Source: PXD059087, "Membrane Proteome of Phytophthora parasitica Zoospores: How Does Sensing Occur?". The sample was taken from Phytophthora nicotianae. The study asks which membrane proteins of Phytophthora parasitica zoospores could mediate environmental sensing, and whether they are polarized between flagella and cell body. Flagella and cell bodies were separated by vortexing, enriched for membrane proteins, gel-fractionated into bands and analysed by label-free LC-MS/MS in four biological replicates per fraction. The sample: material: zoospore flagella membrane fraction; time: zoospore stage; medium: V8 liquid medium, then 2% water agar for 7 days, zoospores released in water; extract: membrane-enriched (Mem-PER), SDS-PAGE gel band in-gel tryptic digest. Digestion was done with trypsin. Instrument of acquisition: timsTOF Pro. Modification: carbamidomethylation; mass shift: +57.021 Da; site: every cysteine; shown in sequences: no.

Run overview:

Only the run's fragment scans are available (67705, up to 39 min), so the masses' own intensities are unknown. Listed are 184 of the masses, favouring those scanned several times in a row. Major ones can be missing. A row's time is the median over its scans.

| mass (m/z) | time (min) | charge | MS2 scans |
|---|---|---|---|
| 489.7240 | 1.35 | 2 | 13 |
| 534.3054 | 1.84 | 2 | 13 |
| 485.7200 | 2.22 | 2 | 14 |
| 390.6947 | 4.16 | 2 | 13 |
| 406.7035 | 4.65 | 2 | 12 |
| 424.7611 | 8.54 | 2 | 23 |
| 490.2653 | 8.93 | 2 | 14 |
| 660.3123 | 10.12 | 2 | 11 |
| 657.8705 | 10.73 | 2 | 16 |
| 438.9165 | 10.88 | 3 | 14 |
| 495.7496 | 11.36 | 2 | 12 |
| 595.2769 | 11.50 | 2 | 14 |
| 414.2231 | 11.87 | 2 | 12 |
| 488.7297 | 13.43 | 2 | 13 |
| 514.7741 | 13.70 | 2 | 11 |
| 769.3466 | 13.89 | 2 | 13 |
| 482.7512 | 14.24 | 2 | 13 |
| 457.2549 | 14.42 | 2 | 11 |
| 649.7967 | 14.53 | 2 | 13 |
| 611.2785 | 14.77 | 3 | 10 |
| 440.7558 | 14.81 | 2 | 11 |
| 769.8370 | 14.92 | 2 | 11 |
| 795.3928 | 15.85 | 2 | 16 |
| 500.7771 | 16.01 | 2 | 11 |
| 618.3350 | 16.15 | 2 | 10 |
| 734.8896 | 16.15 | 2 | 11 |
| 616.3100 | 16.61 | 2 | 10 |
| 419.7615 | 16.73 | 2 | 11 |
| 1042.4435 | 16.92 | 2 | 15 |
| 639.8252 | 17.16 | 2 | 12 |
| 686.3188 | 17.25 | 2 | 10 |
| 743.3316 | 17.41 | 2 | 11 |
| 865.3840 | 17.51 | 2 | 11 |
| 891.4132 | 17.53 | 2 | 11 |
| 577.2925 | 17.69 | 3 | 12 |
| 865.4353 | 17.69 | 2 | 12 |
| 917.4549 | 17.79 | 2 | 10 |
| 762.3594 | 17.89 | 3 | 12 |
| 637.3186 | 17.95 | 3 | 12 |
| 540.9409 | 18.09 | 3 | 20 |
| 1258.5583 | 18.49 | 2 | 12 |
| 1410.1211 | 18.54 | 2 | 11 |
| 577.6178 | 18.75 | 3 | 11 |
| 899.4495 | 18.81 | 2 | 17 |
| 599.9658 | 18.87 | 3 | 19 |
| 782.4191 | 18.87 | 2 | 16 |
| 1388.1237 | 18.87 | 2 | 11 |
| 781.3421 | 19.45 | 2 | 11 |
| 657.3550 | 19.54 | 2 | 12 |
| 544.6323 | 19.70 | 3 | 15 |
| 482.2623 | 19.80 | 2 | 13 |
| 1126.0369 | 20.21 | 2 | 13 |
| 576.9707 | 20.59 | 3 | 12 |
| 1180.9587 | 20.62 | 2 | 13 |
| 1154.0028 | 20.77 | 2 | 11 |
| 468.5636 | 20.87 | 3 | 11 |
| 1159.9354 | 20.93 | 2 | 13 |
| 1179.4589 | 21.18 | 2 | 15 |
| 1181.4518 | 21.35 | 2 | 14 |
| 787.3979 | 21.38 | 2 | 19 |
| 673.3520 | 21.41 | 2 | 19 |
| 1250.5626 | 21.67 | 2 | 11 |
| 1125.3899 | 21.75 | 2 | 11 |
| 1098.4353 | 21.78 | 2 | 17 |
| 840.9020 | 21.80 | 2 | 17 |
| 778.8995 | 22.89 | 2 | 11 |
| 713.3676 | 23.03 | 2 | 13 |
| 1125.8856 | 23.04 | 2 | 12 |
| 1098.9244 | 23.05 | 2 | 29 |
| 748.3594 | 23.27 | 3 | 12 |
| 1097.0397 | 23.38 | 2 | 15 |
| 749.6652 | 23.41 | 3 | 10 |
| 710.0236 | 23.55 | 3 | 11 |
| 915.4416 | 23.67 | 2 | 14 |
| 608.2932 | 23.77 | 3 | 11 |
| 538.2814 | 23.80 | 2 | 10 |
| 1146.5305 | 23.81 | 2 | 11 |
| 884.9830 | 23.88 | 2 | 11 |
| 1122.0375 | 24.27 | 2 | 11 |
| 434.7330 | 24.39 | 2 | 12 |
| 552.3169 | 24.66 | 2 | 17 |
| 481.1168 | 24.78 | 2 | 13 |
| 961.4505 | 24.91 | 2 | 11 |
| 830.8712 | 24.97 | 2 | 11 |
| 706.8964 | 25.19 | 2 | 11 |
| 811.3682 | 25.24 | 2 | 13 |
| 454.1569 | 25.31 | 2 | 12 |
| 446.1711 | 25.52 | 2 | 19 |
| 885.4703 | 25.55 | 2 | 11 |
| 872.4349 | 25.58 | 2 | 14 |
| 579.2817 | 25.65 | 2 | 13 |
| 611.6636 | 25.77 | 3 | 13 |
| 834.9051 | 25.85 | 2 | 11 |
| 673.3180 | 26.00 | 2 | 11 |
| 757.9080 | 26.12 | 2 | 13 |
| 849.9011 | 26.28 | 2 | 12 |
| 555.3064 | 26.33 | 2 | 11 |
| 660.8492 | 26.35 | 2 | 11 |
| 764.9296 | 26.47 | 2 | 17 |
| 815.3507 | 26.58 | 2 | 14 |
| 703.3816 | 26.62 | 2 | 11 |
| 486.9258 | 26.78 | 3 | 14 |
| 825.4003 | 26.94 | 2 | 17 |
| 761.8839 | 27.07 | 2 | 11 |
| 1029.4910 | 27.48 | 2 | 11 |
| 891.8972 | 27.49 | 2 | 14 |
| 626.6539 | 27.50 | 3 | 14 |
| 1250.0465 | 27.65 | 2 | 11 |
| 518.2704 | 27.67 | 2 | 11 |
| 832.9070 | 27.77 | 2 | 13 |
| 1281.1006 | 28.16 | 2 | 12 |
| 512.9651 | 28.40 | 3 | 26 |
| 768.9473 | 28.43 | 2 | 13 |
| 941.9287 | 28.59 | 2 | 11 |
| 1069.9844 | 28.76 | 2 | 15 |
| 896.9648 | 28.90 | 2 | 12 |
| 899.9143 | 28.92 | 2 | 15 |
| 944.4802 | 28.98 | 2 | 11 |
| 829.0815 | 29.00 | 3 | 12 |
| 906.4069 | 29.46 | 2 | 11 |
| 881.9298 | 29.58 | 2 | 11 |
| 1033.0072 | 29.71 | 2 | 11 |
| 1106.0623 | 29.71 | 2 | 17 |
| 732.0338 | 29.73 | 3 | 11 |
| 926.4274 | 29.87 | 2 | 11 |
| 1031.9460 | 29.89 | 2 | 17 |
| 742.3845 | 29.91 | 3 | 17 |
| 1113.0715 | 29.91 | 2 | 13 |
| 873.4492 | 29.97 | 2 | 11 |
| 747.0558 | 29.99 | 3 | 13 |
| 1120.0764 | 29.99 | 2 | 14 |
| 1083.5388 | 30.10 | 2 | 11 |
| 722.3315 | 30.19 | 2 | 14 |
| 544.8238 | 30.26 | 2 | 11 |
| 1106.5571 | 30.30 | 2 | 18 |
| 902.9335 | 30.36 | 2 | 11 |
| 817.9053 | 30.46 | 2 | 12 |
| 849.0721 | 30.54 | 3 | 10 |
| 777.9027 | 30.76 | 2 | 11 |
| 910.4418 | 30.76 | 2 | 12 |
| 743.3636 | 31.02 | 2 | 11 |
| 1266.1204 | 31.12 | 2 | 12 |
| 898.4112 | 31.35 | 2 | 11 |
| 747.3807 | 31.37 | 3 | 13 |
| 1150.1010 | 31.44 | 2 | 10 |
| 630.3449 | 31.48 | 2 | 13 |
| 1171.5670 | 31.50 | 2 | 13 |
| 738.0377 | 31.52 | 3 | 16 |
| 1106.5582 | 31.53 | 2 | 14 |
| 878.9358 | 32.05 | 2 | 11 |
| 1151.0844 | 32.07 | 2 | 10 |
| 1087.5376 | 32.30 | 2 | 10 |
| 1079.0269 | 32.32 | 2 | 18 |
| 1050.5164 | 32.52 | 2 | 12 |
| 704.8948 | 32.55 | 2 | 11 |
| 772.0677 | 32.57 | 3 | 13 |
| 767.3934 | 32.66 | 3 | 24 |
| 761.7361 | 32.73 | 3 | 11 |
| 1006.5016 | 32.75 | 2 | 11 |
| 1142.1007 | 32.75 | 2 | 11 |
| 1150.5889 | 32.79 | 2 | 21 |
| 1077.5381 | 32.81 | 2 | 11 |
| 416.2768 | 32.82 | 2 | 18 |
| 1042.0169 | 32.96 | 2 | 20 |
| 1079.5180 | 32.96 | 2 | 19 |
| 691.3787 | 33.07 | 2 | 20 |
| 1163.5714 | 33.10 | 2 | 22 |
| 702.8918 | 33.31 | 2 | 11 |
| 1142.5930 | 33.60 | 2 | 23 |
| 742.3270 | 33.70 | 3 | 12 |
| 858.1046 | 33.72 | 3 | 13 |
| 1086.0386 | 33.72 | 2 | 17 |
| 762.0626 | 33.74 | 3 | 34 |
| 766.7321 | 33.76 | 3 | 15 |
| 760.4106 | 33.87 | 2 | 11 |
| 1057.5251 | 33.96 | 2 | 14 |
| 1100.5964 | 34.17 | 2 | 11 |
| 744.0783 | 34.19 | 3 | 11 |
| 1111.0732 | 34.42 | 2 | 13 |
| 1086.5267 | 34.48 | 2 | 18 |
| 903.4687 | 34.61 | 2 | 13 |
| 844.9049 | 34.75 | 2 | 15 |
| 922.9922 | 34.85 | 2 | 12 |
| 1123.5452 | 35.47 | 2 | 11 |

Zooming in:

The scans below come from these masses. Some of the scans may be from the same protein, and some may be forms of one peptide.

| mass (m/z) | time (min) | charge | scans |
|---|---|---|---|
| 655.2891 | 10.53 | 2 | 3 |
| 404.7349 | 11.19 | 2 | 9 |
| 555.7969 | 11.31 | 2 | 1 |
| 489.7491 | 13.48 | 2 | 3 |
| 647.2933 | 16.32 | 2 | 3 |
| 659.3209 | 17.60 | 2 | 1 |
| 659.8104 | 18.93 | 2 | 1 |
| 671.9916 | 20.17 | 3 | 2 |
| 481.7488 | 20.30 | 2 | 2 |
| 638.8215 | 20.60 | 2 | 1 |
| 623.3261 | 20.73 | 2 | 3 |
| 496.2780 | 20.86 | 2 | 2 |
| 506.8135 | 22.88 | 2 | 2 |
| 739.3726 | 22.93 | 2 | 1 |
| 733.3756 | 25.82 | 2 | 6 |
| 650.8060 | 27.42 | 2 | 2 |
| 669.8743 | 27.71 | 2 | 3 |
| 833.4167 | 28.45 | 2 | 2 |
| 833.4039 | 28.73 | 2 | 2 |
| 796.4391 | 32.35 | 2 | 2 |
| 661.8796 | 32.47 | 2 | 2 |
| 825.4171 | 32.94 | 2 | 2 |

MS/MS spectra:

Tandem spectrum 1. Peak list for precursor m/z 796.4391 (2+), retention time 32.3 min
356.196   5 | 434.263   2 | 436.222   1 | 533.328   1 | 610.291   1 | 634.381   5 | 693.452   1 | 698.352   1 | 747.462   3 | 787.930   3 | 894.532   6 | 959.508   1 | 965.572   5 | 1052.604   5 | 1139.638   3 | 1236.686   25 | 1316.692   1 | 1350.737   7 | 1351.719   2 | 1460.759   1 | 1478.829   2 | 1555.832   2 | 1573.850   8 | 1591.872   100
Sequences that fit:
- IGANPSSAFLTVSSLK, 99%
Source protein: Uncharacterized protein (L914_03582, W2LQP4)
Matched peaks:
ion	m/z
b4	356.196
y4	434.263
b5-17	436.222
y5	533.328
b7-17	610.291
y6	634.381
b8	698.352
y7	747.462
precursor-17^2	787.930
y8	894.532
y9	965.572
y10	1052.604
y11	1139.638
y12	1236.686
y13	1350.737
precursor	1591.872

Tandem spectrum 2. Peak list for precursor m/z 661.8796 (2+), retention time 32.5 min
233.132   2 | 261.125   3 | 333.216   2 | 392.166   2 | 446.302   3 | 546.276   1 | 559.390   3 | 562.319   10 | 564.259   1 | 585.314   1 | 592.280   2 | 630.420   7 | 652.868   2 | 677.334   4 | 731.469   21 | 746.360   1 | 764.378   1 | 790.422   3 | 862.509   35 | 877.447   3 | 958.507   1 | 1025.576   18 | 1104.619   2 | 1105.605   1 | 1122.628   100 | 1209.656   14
Sequences that fit:
- ISPYMTAIISVK, 99%
Source protein: Uncharacterized protein (L914_03582, W2LQP4)
Matched peaks:
ion	m/z
PY internal	261.125
y3	333.216
PYM internal	392.166
y4	446.302
y5	559.390
b5	592.280
y6	630.420
precursor-18^2	652.868
PYMTAI internal	677.334
y7	731.469
b7-18	746.360
b7	764.378
y8	862.509
b8	877.447
y9	1025.576
y10-18	1104.619
y10-17	1105.605
y10	1122.628
y11	1209.656

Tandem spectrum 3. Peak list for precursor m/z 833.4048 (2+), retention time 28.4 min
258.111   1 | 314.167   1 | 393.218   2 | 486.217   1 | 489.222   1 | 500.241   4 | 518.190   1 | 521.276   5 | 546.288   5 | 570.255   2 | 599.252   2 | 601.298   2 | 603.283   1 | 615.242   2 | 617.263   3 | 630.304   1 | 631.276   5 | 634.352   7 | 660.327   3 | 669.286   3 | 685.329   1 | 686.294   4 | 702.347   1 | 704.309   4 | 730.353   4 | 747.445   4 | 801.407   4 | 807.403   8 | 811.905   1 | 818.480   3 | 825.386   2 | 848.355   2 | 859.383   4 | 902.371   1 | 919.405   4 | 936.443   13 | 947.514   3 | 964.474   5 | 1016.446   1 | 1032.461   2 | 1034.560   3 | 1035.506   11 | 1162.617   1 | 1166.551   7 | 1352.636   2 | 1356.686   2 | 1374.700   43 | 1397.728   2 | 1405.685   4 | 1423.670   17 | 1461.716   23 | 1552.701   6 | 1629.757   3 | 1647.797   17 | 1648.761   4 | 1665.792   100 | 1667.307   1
Sequences that fit:
- GFSPDQSEAILQVM(+15.99)K, 90%
Source protein: DUF1640 domain-containing protein (L914_06018, W2LGS9)
Matched peaks:
ion	m/z
y3	393.218
y4	521.276
b6-17	615.242
y5	634.352
y6	747.445
y7	818.480
b8	848.355
y8	947.514
b10	1032.461
y9	1034.560
y10	1162.617
y12-18	1356.686
y12	1374.700
y13-64	1397.728
y13	1461.716

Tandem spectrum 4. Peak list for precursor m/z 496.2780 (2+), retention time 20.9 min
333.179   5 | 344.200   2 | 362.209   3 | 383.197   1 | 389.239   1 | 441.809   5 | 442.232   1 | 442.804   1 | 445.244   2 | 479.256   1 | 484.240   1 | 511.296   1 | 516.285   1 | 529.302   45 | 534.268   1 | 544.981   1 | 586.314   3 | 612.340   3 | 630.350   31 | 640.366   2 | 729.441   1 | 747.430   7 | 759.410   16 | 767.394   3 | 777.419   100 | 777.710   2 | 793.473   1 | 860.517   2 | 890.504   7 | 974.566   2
Sequences that fit:
- TLFTPVADK, 99%
Source protein: Uncharacterized protein (L914_03582, W2LQP4)
Matched peaks:
ion	m/z
y3	333.179
b3-18	344.200
b3	362.209
PVAD internal	383.197
b4-18	445.244
y5-18	511.296
y5	529.302
y6-18	612.340
y6	630.350
y7-18	759.410
y7	777.419
y8	890.504

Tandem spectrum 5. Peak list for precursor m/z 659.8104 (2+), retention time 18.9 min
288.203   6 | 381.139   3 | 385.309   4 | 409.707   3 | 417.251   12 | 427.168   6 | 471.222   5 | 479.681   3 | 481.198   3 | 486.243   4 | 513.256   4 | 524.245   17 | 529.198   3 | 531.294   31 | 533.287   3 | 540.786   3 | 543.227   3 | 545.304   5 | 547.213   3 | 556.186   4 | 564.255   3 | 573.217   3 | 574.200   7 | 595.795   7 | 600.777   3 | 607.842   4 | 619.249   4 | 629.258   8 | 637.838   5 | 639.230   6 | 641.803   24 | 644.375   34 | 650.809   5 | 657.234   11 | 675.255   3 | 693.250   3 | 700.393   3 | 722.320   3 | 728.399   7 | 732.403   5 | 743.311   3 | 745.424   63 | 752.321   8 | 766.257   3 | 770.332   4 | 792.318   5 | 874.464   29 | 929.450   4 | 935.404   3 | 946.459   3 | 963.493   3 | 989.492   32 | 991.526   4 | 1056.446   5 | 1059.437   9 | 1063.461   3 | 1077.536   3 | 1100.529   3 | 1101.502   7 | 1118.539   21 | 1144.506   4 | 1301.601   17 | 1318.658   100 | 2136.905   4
Sequences that fit:
- Q(+0.98)AEDETLNELR, 98%
Source protein: DUF1640 domain-containing protein (L914_06018, W2LGS9)
Matched peaks:
ion	m/z
y2	288.203
y3	417.251
y8-18^2	486.243
y4	531.294
b5-18	556.186
b5	574.200
y5	644.375
precursor-18^2	650.809
b6-18	657.234
b6	675.255
y6-17	728.399
y6	745.424
b7-18	770.332
y7	874.464
y8	989.492
y9-18	1100.529
y9-17	1101.502
y9	1118.539
b10	1144.506

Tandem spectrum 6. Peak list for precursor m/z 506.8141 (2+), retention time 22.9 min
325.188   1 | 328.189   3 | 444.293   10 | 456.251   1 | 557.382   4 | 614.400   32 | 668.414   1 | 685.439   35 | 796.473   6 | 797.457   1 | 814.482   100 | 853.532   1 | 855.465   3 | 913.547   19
Sequences that fit: not identified

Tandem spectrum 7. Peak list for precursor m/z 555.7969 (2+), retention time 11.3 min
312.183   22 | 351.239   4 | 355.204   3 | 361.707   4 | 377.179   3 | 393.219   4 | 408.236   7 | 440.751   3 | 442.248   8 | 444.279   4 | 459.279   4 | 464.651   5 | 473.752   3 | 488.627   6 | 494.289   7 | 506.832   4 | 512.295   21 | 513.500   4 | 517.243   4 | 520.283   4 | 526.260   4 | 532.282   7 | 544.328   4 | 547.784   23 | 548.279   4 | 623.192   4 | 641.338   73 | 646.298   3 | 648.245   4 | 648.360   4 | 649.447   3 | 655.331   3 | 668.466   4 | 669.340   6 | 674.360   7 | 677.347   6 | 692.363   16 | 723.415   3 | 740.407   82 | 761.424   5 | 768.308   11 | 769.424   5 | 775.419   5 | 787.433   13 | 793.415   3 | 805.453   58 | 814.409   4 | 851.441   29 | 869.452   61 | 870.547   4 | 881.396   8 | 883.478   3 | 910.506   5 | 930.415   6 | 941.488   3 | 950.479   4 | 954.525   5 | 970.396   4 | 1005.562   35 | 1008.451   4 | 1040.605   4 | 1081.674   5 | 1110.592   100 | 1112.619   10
Sequences that fit:
- AGLEVETVHR, 90%
Source protein: Methyltransferase C3B9.04 (AM587_10004438, A0A0W8CKV5)
Matched peaks:
ion	m/z
y2	312.183
y6-18^2	361.707
y4-18	494.289
y4	512.295
y9^2	520.283
y5	641.338
y6	740.407
y7-18	851.441
y7	869.452
precursor	1110.592

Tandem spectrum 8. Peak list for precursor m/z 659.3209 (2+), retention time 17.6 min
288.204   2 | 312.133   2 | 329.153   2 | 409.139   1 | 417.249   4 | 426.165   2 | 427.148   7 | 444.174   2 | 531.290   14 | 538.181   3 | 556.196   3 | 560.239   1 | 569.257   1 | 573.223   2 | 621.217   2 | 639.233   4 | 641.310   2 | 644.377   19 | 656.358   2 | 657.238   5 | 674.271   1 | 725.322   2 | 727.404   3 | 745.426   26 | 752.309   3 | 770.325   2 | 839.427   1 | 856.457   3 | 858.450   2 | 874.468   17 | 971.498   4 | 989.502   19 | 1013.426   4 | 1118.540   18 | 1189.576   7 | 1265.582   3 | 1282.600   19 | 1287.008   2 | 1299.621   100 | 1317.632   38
Against scan 5, this peptide measures about 0.98 Da lighter. The peaks in common include that scan's y2, y3, y4, y5, y6, y7, y8 and y9. Shifted by that mass: that scan's b5 to 573.223, b6 to 674.271.
Sequences that fit:
- QAEDETLNELR, 99%
Source protein: DUF1640 domain-containing protein (L914_06018, W2LGS9)
Matched peaks:
ion	m/z
y2	288.204
b3	329.153
y3	417.249
b4-18	426.165
b4-17	427.148
b4	444.174
y4	531.290
b5-17	556.196
b5	573.223
y5	644.377
b6-17	657.238
b6	674.271
y6-18	727.404
y6	745.426
b7-17	770.325
y7-18	856.457
y7	874.468
y8-18	971.498
y8	989.502
b9-17	1013.426
y9	1118.540
y10	1189.576
precursor	1317.632

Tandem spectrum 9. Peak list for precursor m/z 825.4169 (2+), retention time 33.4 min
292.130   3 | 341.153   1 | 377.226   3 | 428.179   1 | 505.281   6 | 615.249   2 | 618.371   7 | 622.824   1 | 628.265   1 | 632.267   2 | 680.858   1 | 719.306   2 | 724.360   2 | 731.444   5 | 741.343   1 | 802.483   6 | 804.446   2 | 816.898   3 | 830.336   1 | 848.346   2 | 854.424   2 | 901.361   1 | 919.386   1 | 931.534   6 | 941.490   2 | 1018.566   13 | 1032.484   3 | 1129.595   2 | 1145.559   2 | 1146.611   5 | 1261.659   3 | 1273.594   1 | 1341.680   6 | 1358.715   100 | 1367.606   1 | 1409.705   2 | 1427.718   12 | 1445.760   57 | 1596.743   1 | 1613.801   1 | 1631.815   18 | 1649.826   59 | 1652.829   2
Compared with scan 3, the neutral mass is about 15.98 Da lighter. The peaks in common include scan 3's b8 and b10. Moved by the same mass: that scan's y5 to 618.371, y8 to 931.534, y9 to 1018.566, y12 to 1358.715, y13 to 1445.760.
Sequences that fit:
- GFSPDQSEAILQVMK, 99%
Source protein: DUF1640 domain-containing protein (L914_06018, W2LGS9)
Matched peaks:
ion	m/z
b3	292.130
y3	377.226
SPDQ internal	428.179
y4	505.281
b6-17	615.249
y5	618.371
y11-17^2	622.824
PDQSEA internal	628.265
b6	632.267
b7	719.306
y6	731.444
y7	802.483
precursor-17^2	816.898
b8-18	830.336
b8	848.346
b9-18	901.361
b9	919.386
y8	931.534
y9	1018.566
b10	1032.484
y10-17	1129.595
b11	1145.559
y10	1146.611
y11	1261.659
b12	1273.594
y12-17	1341.680
y12	1358.715
y13-18	1427.718
y13	1445.760
precursor	1649.826

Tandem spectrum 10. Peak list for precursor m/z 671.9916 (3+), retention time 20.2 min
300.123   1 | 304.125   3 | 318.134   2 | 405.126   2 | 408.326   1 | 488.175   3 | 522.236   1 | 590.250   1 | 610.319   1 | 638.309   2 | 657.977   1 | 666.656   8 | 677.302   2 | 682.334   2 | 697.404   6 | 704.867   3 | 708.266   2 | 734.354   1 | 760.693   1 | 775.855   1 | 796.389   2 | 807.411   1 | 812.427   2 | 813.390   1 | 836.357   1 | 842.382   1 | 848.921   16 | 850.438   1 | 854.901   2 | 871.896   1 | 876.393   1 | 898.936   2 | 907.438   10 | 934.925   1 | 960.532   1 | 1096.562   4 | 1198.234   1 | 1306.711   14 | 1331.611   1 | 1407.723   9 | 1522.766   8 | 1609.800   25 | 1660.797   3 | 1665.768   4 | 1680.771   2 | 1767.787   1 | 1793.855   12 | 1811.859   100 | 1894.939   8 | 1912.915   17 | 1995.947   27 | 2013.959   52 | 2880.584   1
Sequences that fit:
- TTDSSDTPLHFDTHNVVK, 99%
Source protein: DUF1640 domain-containing protein (L914_06018, W2LGS9)
Matched peaks:
ion	m/z
b3-18	300.123
b3	318.134
DSSD internal	405.126
y17^3	638.309
y6	697.404
b7	708.266
y14-18^2	796.389
y7	812.427
y15^2	848.921
b16-17^2	876.393
y9	1096.562
y11	1306.711
y12	1407.723
y13	1522.766
y14	1609.800
y16-18	1793.855
y16	1811.859
y17	1912.915
precursor	2013.959

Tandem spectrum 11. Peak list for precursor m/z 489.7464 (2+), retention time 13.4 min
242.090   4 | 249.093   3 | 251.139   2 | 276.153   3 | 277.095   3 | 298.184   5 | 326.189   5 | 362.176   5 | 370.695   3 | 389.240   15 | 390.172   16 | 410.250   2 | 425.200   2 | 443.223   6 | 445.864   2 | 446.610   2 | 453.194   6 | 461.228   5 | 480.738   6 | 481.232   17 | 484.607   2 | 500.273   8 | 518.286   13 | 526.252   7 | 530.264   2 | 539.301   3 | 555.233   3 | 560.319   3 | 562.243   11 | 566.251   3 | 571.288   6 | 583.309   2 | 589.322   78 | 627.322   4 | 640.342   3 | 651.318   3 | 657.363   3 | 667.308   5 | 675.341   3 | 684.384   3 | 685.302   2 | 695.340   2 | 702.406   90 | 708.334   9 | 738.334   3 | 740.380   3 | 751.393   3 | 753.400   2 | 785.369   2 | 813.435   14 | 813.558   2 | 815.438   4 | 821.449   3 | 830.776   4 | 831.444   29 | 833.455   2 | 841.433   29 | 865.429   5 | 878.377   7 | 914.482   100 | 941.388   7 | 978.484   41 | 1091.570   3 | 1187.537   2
Sequences that fit:
- M(+15.99)EIAELEK, 99%
Source protein: DUF1640 domain-containing protein (L914_06018, W2LGS9)
Matched peaks:
ion	m/z
a2	249.093
y2	276.153
a3	362.176
y3	389.240
b3	390.172
precursor-18^2	480.738
precursor-17^2	481.232
y4-18	500.273
y4	518.286
b5-64	526.252
y5	589.322
y6-18	684.384
y6	702.406
y7-18	813.435
y7	831.444
precursor	978.484

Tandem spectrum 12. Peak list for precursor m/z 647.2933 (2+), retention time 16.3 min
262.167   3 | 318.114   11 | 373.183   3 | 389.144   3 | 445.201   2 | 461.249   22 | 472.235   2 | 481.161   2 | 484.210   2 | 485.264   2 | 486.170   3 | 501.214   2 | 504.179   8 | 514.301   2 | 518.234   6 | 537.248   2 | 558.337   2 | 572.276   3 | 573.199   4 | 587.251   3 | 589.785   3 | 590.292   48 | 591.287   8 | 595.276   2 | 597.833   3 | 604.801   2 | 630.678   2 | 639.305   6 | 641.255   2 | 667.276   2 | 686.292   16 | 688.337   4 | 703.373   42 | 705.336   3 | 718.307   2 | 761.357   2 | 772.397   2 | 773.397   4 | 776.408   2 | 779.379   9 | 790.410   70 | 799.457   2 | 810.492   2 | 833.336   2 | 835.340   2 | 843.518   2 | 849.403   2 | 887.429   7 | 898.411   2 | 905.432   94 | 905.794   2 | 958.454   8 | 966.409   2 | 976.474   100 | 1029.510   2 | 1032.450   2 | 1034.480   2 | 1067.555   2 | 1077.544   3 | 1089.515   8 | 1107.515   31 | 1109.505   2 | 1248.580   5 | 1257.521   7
Sequences that fit:
- DAMADSLEAQSR, 99%
Source protein: DUF1640 domain-containing protein (L914_06018, W2LGS9)
Matched peaks:
ion	m/z
b3	318.114
y3-17	373.183
y4	461.249
b5-18	486.170
b5	504.179
y5-18	572.276
b6-18	573.199
y11^2	589.785
y5	590.292
b7-18	686.292
y6	703.373
y7-18	772.397
y7	790.410
b8	833.336
y8-18	887.429
y8	905.432
y9-18	958.454
y9	976.474
b10	1032.450
y10-18	1089.515
y10	1107.515

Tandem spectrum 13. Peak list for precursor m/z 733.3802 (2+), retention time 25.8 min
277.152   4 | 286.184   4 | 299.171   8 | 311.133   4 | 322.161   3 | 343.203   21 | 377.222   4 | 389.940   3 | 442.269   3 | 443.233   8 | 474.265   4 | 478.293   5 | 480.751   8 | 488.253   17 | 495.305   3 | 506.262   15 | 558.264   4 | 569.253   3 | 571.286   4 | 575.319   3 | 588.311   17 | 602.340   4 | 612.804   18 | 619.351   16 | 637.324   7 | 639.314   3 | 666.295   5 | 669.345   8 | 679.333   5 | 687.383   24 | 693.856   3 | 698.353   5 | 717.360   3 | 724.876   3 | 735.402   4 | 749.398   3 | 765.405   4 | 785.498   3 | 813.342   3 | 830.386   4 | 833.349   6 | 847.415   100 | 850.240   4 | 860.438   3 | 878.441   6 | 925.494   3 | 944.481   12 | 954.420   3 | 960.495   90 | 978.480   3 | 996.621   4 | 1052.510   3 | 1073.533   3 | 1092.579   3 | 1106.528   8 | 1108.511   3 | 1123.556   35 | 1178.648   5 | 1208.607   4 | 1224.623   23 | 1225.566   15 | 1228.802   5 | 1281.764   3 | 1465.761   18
Sequences that fit:
- GAITYICVNVNNK, 99%
Source protein: Uncharacterized protein (L914_03582, W2LQP4)
Matched peaks:
ion	m/z
b4	343.203
y4	474.265
y8^2	480.751
b5-18	488.253
b5	506.262
y5-17	571.286
y5	588.311
y10^2	612.804
b6	619.351
y11^2	669.345
y6	687.383
precursor-17^2	724.876
y7-17	830.386
y7	847.415
b8-18	860.438
b8	878.441
y8	960.495
b10-18	1073.533
y9-17	1106.528
y9	1123.556
y10	1224.623

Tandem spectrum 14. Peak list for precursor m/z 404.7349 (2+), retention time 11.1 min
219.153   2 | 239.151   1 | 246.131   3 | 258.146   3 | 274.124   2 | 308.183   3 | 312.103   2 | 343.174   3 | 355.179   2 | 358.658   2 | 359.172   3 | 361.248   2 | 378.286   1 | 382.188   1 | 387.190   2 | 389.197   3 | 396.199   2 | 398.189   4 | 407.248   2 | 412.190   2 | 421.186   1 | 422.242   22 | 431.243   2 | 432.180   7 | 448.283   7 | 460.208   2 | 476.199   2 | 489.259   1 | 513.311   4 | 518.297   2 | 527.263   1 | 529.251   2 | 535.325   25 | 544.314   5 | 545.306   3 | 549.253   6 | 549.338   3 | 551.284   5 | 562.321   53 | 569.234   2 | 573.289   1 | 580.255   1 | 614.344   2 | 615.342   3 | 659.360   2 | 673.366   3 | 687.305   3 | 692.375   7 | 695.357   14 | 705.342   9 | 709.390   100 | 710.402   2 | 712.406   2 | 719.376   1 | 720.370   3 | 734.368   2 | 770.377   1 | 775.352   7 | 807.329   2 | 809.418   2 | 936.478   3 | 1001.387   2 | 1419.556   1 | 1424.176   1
Sequences that fit:
- VFNSTLK, 70%
- another sequence or form, 30%
Source protein: DUF1640 domain-containing protein (L914_06018, W2LGS9), if the peptide is right
Matched peaks:
ion	m/z
a2	219.153
b3-18	343.174
y3	361.248
y4-17	431.243
y4	448.283
y5-18	544.314
y5	562.321
y6-17	692.375
y6	709.390

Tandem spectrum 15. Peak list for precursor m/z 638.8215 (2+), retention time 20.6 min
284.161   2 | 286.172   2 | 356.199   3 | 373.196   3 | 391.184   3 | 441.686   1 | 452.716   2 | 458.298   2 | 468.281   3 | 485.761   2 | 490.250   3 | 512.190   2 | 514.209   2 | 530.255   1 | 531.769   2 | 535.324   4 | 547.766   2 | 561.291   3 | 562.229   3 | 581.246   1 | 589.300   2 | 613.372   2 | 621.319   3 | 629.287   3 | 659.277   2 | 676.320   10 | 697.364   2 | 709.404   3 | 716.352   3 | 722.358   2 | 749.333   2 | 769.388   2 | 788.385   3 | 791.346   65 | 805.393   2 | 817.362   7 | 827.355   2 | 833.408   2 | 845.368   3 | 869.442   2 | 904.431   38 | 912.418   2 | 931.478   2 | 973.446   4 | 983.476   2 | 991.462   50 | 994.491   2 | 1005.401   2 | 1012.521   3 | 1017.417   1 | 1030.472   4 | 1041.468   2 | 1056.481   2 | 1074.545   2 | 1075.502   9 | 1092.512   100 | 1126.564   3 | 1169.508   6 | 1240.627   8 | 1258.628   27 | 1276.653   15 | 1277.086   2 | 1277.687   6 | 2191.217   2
Sequences that fit:
- AITSLDDAVDEK, 99%
Source protein: ATP-binding Cassette (ABC) Superfamily (AM587_10013167, A0A0W8BZQ2)
Matched peaks:
ion	m/z
y3	391.184
y8^2	452.716
b5-18	468.281
y4	490.250
y5	561.291
y6	676.320
b7	716.352
y7	791.346
y8	904.431
y9-18	973.446
b10-18	983.476
y9	991.462
y10	1092.512

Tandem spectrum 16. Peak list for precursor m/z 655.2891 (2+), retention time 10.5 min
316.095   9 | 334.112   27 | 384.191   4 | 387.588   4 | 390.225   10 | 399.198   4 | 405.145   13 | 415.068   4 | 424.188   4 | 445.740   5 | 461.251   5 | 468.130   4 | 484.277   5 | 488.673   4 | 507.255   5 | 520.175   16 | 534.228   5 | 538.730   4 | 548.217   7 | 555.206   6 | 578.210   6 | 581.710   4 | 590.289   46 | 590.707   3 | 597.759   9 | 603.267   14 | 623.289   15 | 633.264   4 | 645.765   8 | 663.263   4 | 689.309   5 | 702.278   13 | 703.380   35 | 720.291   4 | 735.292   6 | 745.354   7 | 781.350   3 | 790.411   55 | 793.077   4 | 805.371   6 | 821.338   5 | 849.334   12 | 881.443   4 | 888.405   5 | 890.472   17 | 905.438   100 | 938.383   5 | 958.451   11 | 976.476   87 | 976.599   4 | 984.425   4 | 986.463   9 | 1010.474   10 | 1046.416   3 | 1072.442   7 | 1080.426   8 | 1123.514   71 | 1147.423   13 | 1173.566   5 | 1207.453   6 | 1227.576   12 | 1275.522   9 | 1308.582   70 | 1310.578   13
Relative to scan 12, this peptide measures about 15.99 Da heavier. Recurring here: that scan's y4, y5, y6, y7, y8 and y9. Shifted by that mass: that scan's b3 to 334.112, b5 to 520.175, b8 to 849.334, y10 to 1123.514.
Sequences that fit:
- DAM(+15.99)ADSLEAQSR, 99%
Source protein: DUF1640 domain-containing protein (L914_06018, W2LGS9)
Matched peaks:
ion	m/z
b3-18	316.095
b3	334.112
b4	405.145
y4	461.251
b5	520.175
y5	590.289
precursor-64^2	623.289
b7-18	702.278
y6	703.380
b7	720.291
y7	790.411
a8	821.338
b8	849.334
y8-17	888.405
y8	905.438
y9	976.476
y10	1123.514

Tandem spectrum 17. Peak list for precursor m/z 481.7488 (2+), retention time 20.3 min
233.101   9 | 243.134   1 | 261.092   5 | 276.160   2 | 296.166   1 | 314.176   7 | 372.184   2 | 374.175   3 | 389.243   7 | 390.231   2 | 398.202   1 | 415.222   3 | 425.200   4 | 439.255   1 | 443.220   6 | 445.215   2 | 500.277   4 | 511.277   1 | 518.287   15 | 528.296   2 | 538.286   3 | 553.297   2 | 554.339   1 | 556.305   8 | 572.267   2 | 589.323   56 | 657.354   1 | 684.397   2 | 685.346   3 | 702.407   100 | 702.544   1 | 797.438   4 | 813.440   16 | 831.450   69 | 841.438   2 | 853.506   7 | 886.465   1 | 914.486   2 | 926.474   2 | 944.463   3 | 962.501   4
Compared with scan 11, this peptide measures about 16.00 Da lighter. Recurring here: that scan's y2, y3, y4, y5, y6 and y7. Shifted by that mass: that scan's b3 to 374.175.
Sequences that fit:
- MEIAELEK, 99%
Source protein: DUF1640 domain-containing protein (L914_06018, W2LGS9)
Matched peaks:
ion	m/z
EI internal	243.134
b2	261.092
y2	276.160
b3	374.175
y3	389.243
EIAE internal	443.220
b4	445.215
y4-18	500.277
y4	518.287
y5	589.323
y6-18	684.397
y6	702.407
y7-18	813.440
y7	831.450

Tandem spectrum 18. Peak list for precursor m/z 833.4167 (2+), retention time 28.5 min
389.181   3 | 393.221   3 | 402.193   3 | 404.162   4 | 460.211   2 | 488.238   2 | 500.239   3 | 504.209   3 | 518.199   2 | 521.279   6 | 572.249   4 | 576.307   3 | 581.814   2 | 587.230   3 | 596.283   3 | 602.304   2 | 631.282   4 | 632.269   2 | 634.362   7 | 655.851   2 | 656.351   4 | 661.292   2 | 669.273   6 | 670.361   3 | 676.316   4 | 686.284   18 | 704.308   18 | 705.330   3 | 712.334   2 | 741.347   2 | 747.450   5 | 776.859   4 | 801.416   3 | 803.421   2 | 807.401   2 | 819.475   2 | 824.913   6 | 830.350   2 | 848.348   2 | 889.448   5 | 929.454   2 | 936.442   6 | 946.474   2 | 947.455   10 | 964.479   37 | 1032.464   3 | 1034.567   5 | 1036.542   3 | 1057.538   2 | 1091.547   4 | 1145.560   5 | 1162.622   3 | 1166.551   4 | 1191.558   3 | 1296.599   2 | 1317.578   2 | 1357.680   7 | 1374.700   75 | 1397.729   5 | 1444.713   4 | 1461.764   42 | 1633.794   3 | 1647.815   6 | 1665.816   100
Same precursor as scan 3 and at about the same time. Shared peaks include scan 3's b10, y3, y4, y5, y6, y9, y10 and y12.
Sequences that fit:
- GFSPDQSEAILQVM(+15.99)K, 99%
Source protein: DUF1640 domain-containing protein (L914_06018, W2LGS9)
Matched peaks:
ion	m/z
b4	389.181
y3	393.221
b5	504.209
y4	521.279
y10^2	581.814
b6	632.269
y5	634.362
y6	747.450
precursor-64^2	801.416
precursor-17^2	824.913
b8-18	830.350
b8	848.348
b10	1032.464
y9	1034.567
b11	1145.560
y10	1162.622
y12-17	1357.680
y12	1374.700
y13-64	1397.729
y13-17	1444.713
y13	1461.764
precursor	1665.816

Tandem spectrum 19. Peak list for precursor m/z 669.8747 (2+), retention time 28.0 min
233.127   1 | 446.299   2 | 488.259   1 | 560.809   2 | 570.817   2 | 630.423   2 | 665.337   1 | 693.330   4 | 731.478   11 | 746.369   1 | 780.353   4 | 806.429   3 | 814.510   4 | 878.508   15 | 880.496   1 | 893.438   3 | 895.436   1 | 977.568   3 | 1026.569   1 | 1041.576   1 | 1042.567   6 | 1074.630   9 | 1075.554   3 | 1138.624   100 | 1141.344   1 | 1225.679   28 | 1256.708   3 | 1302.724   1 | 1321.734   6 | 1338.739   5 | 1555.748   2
Against scan 2, this peptide measures about 15.99 Da heavier. Shared peaks include that scan's y4, y6 and y7. Shifted by that mass: scan 2's b7 to 780.353, b8 to 893.438, y8 to 878.508, y9 to 1041.576, y10 to 1138.624.
Sequences that fit:
- ISPYM(+15.99)TAIISVK, 99%
Source protein: Uncharacterized protein (L914_03582, W2LQP4)
Matched peaks:
ion	m/z
y4	446.299
y10-18^2	560.809
y6	630.423
PYM(+15.99)TAI internal	693.330
y7	731.478
b7	780.353
y8-64	814.510
y8	878.508
b8	893.438
y9-64	977.568
y9	1041.576
y10-64	1074.630
b10-18	1075.554
y10	1138.624
y11	1225.679
precursor	1338.739

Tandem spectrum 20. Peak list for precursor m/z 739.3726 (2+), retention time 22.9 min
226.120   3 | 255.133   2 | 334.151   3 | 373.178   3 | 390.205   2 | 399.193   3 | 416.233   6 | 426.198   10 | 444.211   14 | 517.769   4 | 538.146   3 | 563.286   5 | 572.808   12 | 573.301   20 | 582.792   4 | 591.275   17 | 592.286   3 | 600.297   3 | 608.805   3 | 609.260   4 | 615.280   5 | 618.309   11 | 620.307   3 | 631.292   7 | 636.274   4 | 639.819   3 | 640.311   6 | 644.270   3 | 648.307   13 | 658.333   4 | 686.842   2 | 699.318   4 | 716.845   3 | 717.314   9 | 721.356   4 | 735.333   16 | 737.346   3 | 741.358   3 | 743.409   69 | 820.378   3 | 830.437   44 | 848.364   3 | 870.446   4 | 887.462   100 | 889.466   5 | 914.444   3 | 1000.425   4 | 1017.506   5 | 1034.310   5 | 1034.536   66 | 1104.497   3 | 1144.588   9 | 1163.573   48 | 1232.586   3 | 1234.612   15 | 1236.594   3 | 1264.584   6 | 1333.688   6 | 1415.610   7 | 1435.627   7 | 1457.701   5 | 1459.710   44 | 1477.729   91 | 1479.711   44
Sequences that fit:
- GSVAEFGSPTELQR, 99%
Source protein: ATP-binding Cassette (ABC) Superfamily (AM587_10013167, A0A0W8BZQ2)
Matched peaks:
ion	m/z
b3-18	226.120
b5-18	426.198
b5	444.211
y9^2	517.769
a6	563.286
b6	591.275
y11-18^2	608.805
a7	620.307
b7	648.307
y12-18^2	658.333
b8	735.333
y6	743.409
y7	830.437
y8	887.462
y9-17	1017.506
y9	1034.536
y10	1163.573
y11	1234.612
y12	1333.688
precursor	1477.729

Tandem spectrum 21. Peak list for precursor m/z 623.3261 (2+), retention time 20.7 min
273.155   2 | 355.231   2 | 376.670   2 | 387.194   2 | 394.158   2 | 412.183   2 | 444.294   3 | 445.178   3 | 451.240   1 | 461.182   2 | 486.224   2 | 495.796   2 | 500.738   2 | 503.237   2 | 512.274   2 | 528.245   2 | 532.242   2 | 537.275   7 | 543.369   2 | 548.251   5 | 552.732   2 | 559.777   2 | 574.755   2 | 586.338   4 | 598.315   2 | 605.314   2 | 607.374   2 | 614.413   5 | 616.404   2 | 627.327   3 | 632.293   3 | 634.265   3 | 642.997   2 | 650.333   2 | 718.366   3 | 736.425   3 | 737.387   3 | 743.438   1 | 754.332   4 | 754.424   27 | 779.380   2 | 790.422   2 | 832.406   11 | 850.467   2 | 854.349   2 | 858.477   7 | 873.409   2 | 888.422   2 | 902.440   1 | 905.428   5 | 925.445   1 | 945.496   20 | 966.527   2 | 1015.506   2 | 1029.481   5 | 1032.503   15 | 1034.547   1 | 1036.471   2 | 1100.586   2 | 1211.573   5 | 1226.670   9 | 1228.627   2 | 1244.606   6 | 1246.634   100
Sequences that fit:
- GSGVSDEAVLGVR, 80%
- another sequence or form, 20%
Source protein: Nuclear control of ATPase protein 2 (AM588_10000806, A0A0W8CMV8), if the peptide is right
Matched peaks:
ion	m/z
y4	444.294
y5	543.369
y7	743.438
y8	858.477
y9	945.496

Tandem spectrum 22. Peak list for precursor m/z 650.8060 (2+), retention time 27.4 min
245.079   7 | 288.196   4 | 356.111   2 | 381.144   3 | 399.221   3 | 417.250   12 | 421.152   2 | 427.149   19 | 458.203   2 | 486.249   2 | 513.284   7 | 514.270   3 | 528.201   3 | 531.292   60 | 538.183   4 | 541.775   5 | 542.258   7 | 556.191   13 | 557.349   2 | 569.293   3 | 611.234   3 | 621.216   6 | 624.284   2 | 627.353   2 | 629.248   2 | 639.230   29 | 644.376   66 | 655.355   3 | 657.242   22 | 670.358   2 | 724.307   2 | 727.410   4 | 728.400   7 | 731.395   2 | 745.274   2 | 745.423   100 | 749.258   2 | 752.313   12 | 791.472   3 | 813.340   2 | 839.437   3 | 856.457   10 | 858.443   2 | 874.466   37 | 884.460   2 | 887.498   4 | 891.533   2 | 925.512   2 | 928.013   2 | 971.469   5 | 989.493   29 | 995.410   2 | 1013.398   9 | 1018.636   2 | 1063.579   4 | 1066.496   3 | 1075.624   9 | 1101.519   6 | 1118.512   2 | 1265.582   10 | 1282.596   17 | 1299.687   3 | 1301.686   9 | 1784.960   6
Relative to scan 8, the neutral mass is about 17.03 Da lighter. Shared peaks include that scan's y3, y4, y5, y6, y7 and y8. Moved by the same mass: that scan's b4 to 427.149, b5 to 556.191, b6 to 657.242.
Sequences that fit:
- (-17.03)-QAEDETLNELR, 99%
Source protein: DUF1640 domain-containing protein (L914_06018, W2LGS9)
Matched peaks:
ion	m/z
ED internal	245.079
y3	417.250
b4	427.149
y8-18^2	486.249
y4-18	513.284
y4-17	514.270
y4	531.292
b5-18	538.183
b5	556.191
y5-17	627.353
a6	629.248
b6-18	639.230
y5	644.376
b6	657.242
y6-18	727.410
y6-17	728.400
y6	745.423
b7-18	752.313
y7-18	856.457
y7	874.466
y8	989.493
b9-18	995.410
b9	1013.398
y9-17	1101.519

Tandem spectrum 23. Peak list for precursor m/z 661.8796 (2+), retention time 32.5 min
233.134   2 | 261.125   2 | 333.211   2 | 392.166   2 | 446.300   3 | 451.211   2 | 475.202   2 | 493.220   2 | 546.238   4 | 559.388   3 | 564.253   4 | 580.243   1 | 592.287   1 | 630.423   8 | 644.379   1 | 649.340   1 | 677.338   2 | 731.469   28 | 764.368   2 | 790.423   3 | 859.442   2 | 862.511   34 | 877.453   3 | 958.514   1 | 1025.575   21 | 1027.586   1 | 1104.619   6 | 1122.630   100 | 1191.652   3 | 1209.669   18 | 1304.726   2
Same precursor as scan 2 and at about the same time. Shared peaks include that scan's y4, y5, y6, y7, y8, y9, y10 and y11.
Sequences that fit:
- ISPYMTAIISVK, 99%
Source protein: Uncharacterized protein (L914_03582, W2LQP4)
Matched peaks:
ion	m/z
PY internal	261.125
y3	333.211
PYM internal	392.166
y4	446.300
y5	559.388
PYMTA internal	564.253
b5	592.287
y6	630.423
PYMTAI internal	677.338
y7	731.469
b7	764.368
b8-18	859.442
y8	862.511
b8	877.453
y9	1025.575
y10-18	1104.619
y10	1122.630
y11-18	1191.652
y11	1209.669

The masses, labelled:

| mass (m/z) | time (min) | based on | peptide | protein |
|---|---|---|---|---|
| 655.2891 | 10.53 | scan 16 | DAM(+15.99)ADSLEAQSR | DUF1640 domain-containing protein (W2LGS9) |
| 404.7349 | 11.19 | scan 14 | VFNSTLK (uncertain) | DUF1640 domain-containing protein (W2LGS9), if the peptide is right |
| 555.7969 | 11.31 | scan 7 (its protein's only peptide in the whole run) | AGLEVETVHR | Methyltransferase C3B9.04 (A0A0W8CKV5) (rests on one peptide) |
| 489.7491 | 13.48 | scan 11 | M(+15.99)EIAELEK | DUF1640 domain-containing protein (W2LGS9) |
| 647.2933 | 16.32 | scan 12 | DAMADSLEAQSR | DUF1640 domain-containing protein (W2LGS9) |
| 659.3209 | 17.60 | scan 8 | QAEDETLNELR | DUF1640 domain-containing protein (W2LGS9) |
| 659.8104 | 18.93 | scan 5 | Q(+0.98)AEDETLNELR | DUF1640 domain-containing protein (W2LGS9) |
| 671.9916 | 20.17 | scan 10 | TTDSSDTPLHFDTHNVVK | DUF1640 domain-containing protein (W2LGS9) |
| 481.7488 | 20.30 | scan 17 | MEIAELEK | DUF1640 domain-containing protein (W2LGS9) |
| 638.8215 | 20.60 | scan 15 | AITSLDDAVDEK | ATP-binding Cassette (ABC) Superfamily (A0A0W8BZQ2) |
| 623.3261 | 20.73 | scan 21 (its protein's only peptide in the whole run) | GSGVSDEAVLGVR (uncertain) | Nuclear control of ATPase protein 2 (A0A0W8CMV8), if the peptide is right (rests on one peptide) |
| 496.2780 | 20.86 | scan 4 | TLFTPVADK | Uncharacterized protein (W2LQP4) |
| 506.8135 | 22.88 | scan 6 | unknown | - |
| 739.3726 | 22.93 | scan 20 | GSVAEFGSPTELQR | ATP-binding Cassette (ABC) Superfamily (A0A0W8BZQ2) |
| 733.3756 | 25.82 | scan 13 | GAITYICVNVNNK | Uncharacterized protein (W2LQP4) |
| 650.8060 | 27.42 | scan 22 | (-17.03)-QAEDETLNELR | DUF1640 domain-containing protein (W2LGS9) |
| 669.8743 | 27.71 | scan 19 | ISPYM(+15.99)TAIISVK | Uncharacterized protein (W2LQP4) |
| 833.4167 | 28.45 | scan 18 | GFSPDQSEAILQVM(+15.99)K | DUF1640 domain-containing protein (W2LGS9) |
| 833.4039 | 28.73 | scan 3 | GFSPDQSEAILQVM(+15.99)K | DUF1640 domain-containing protein (W2LGS9) |
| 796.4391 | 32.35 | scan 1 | IGANPSSAFLTVSSLK | Uncharacterized protein (W2LQP4) |
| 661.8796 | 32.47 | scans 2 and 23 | ISPYMTAIISVK | Uncharacterized protein (W2LQP4) |
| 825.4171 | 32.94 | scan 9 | GFSPDQSEAILQVMK | DUF1640 domain-containing protein (W2LGS9) |

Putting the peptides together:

- Scans 1, 2, 4, 13, 19 and 23: 4 peptides of Uncharacterized protein (L914_03582, W2LQP4). These scans cover residues 73-85, 88-96, 111-126 and 142-153 of its 296 residues.
- Scans 3, 5, 8, 9, 10, 11, 12, 16, 17, 18 and 22: 5 peptides of DUF1640 domain-containing protein (L914_06018, W2LGS9). These scans cover residues 69-86, 92-118, 203-210 and 217-227 of its 260 residues. Scan 14 may belong here too.
- Scans 15 and 20: 2 peptides of ATP-binding Cassette (ABC) Superfamily (AM587_10013167, A0A0W8BZQ2). These scans cover residues 1243-1254 and 1331-1344 of its 1366 residues.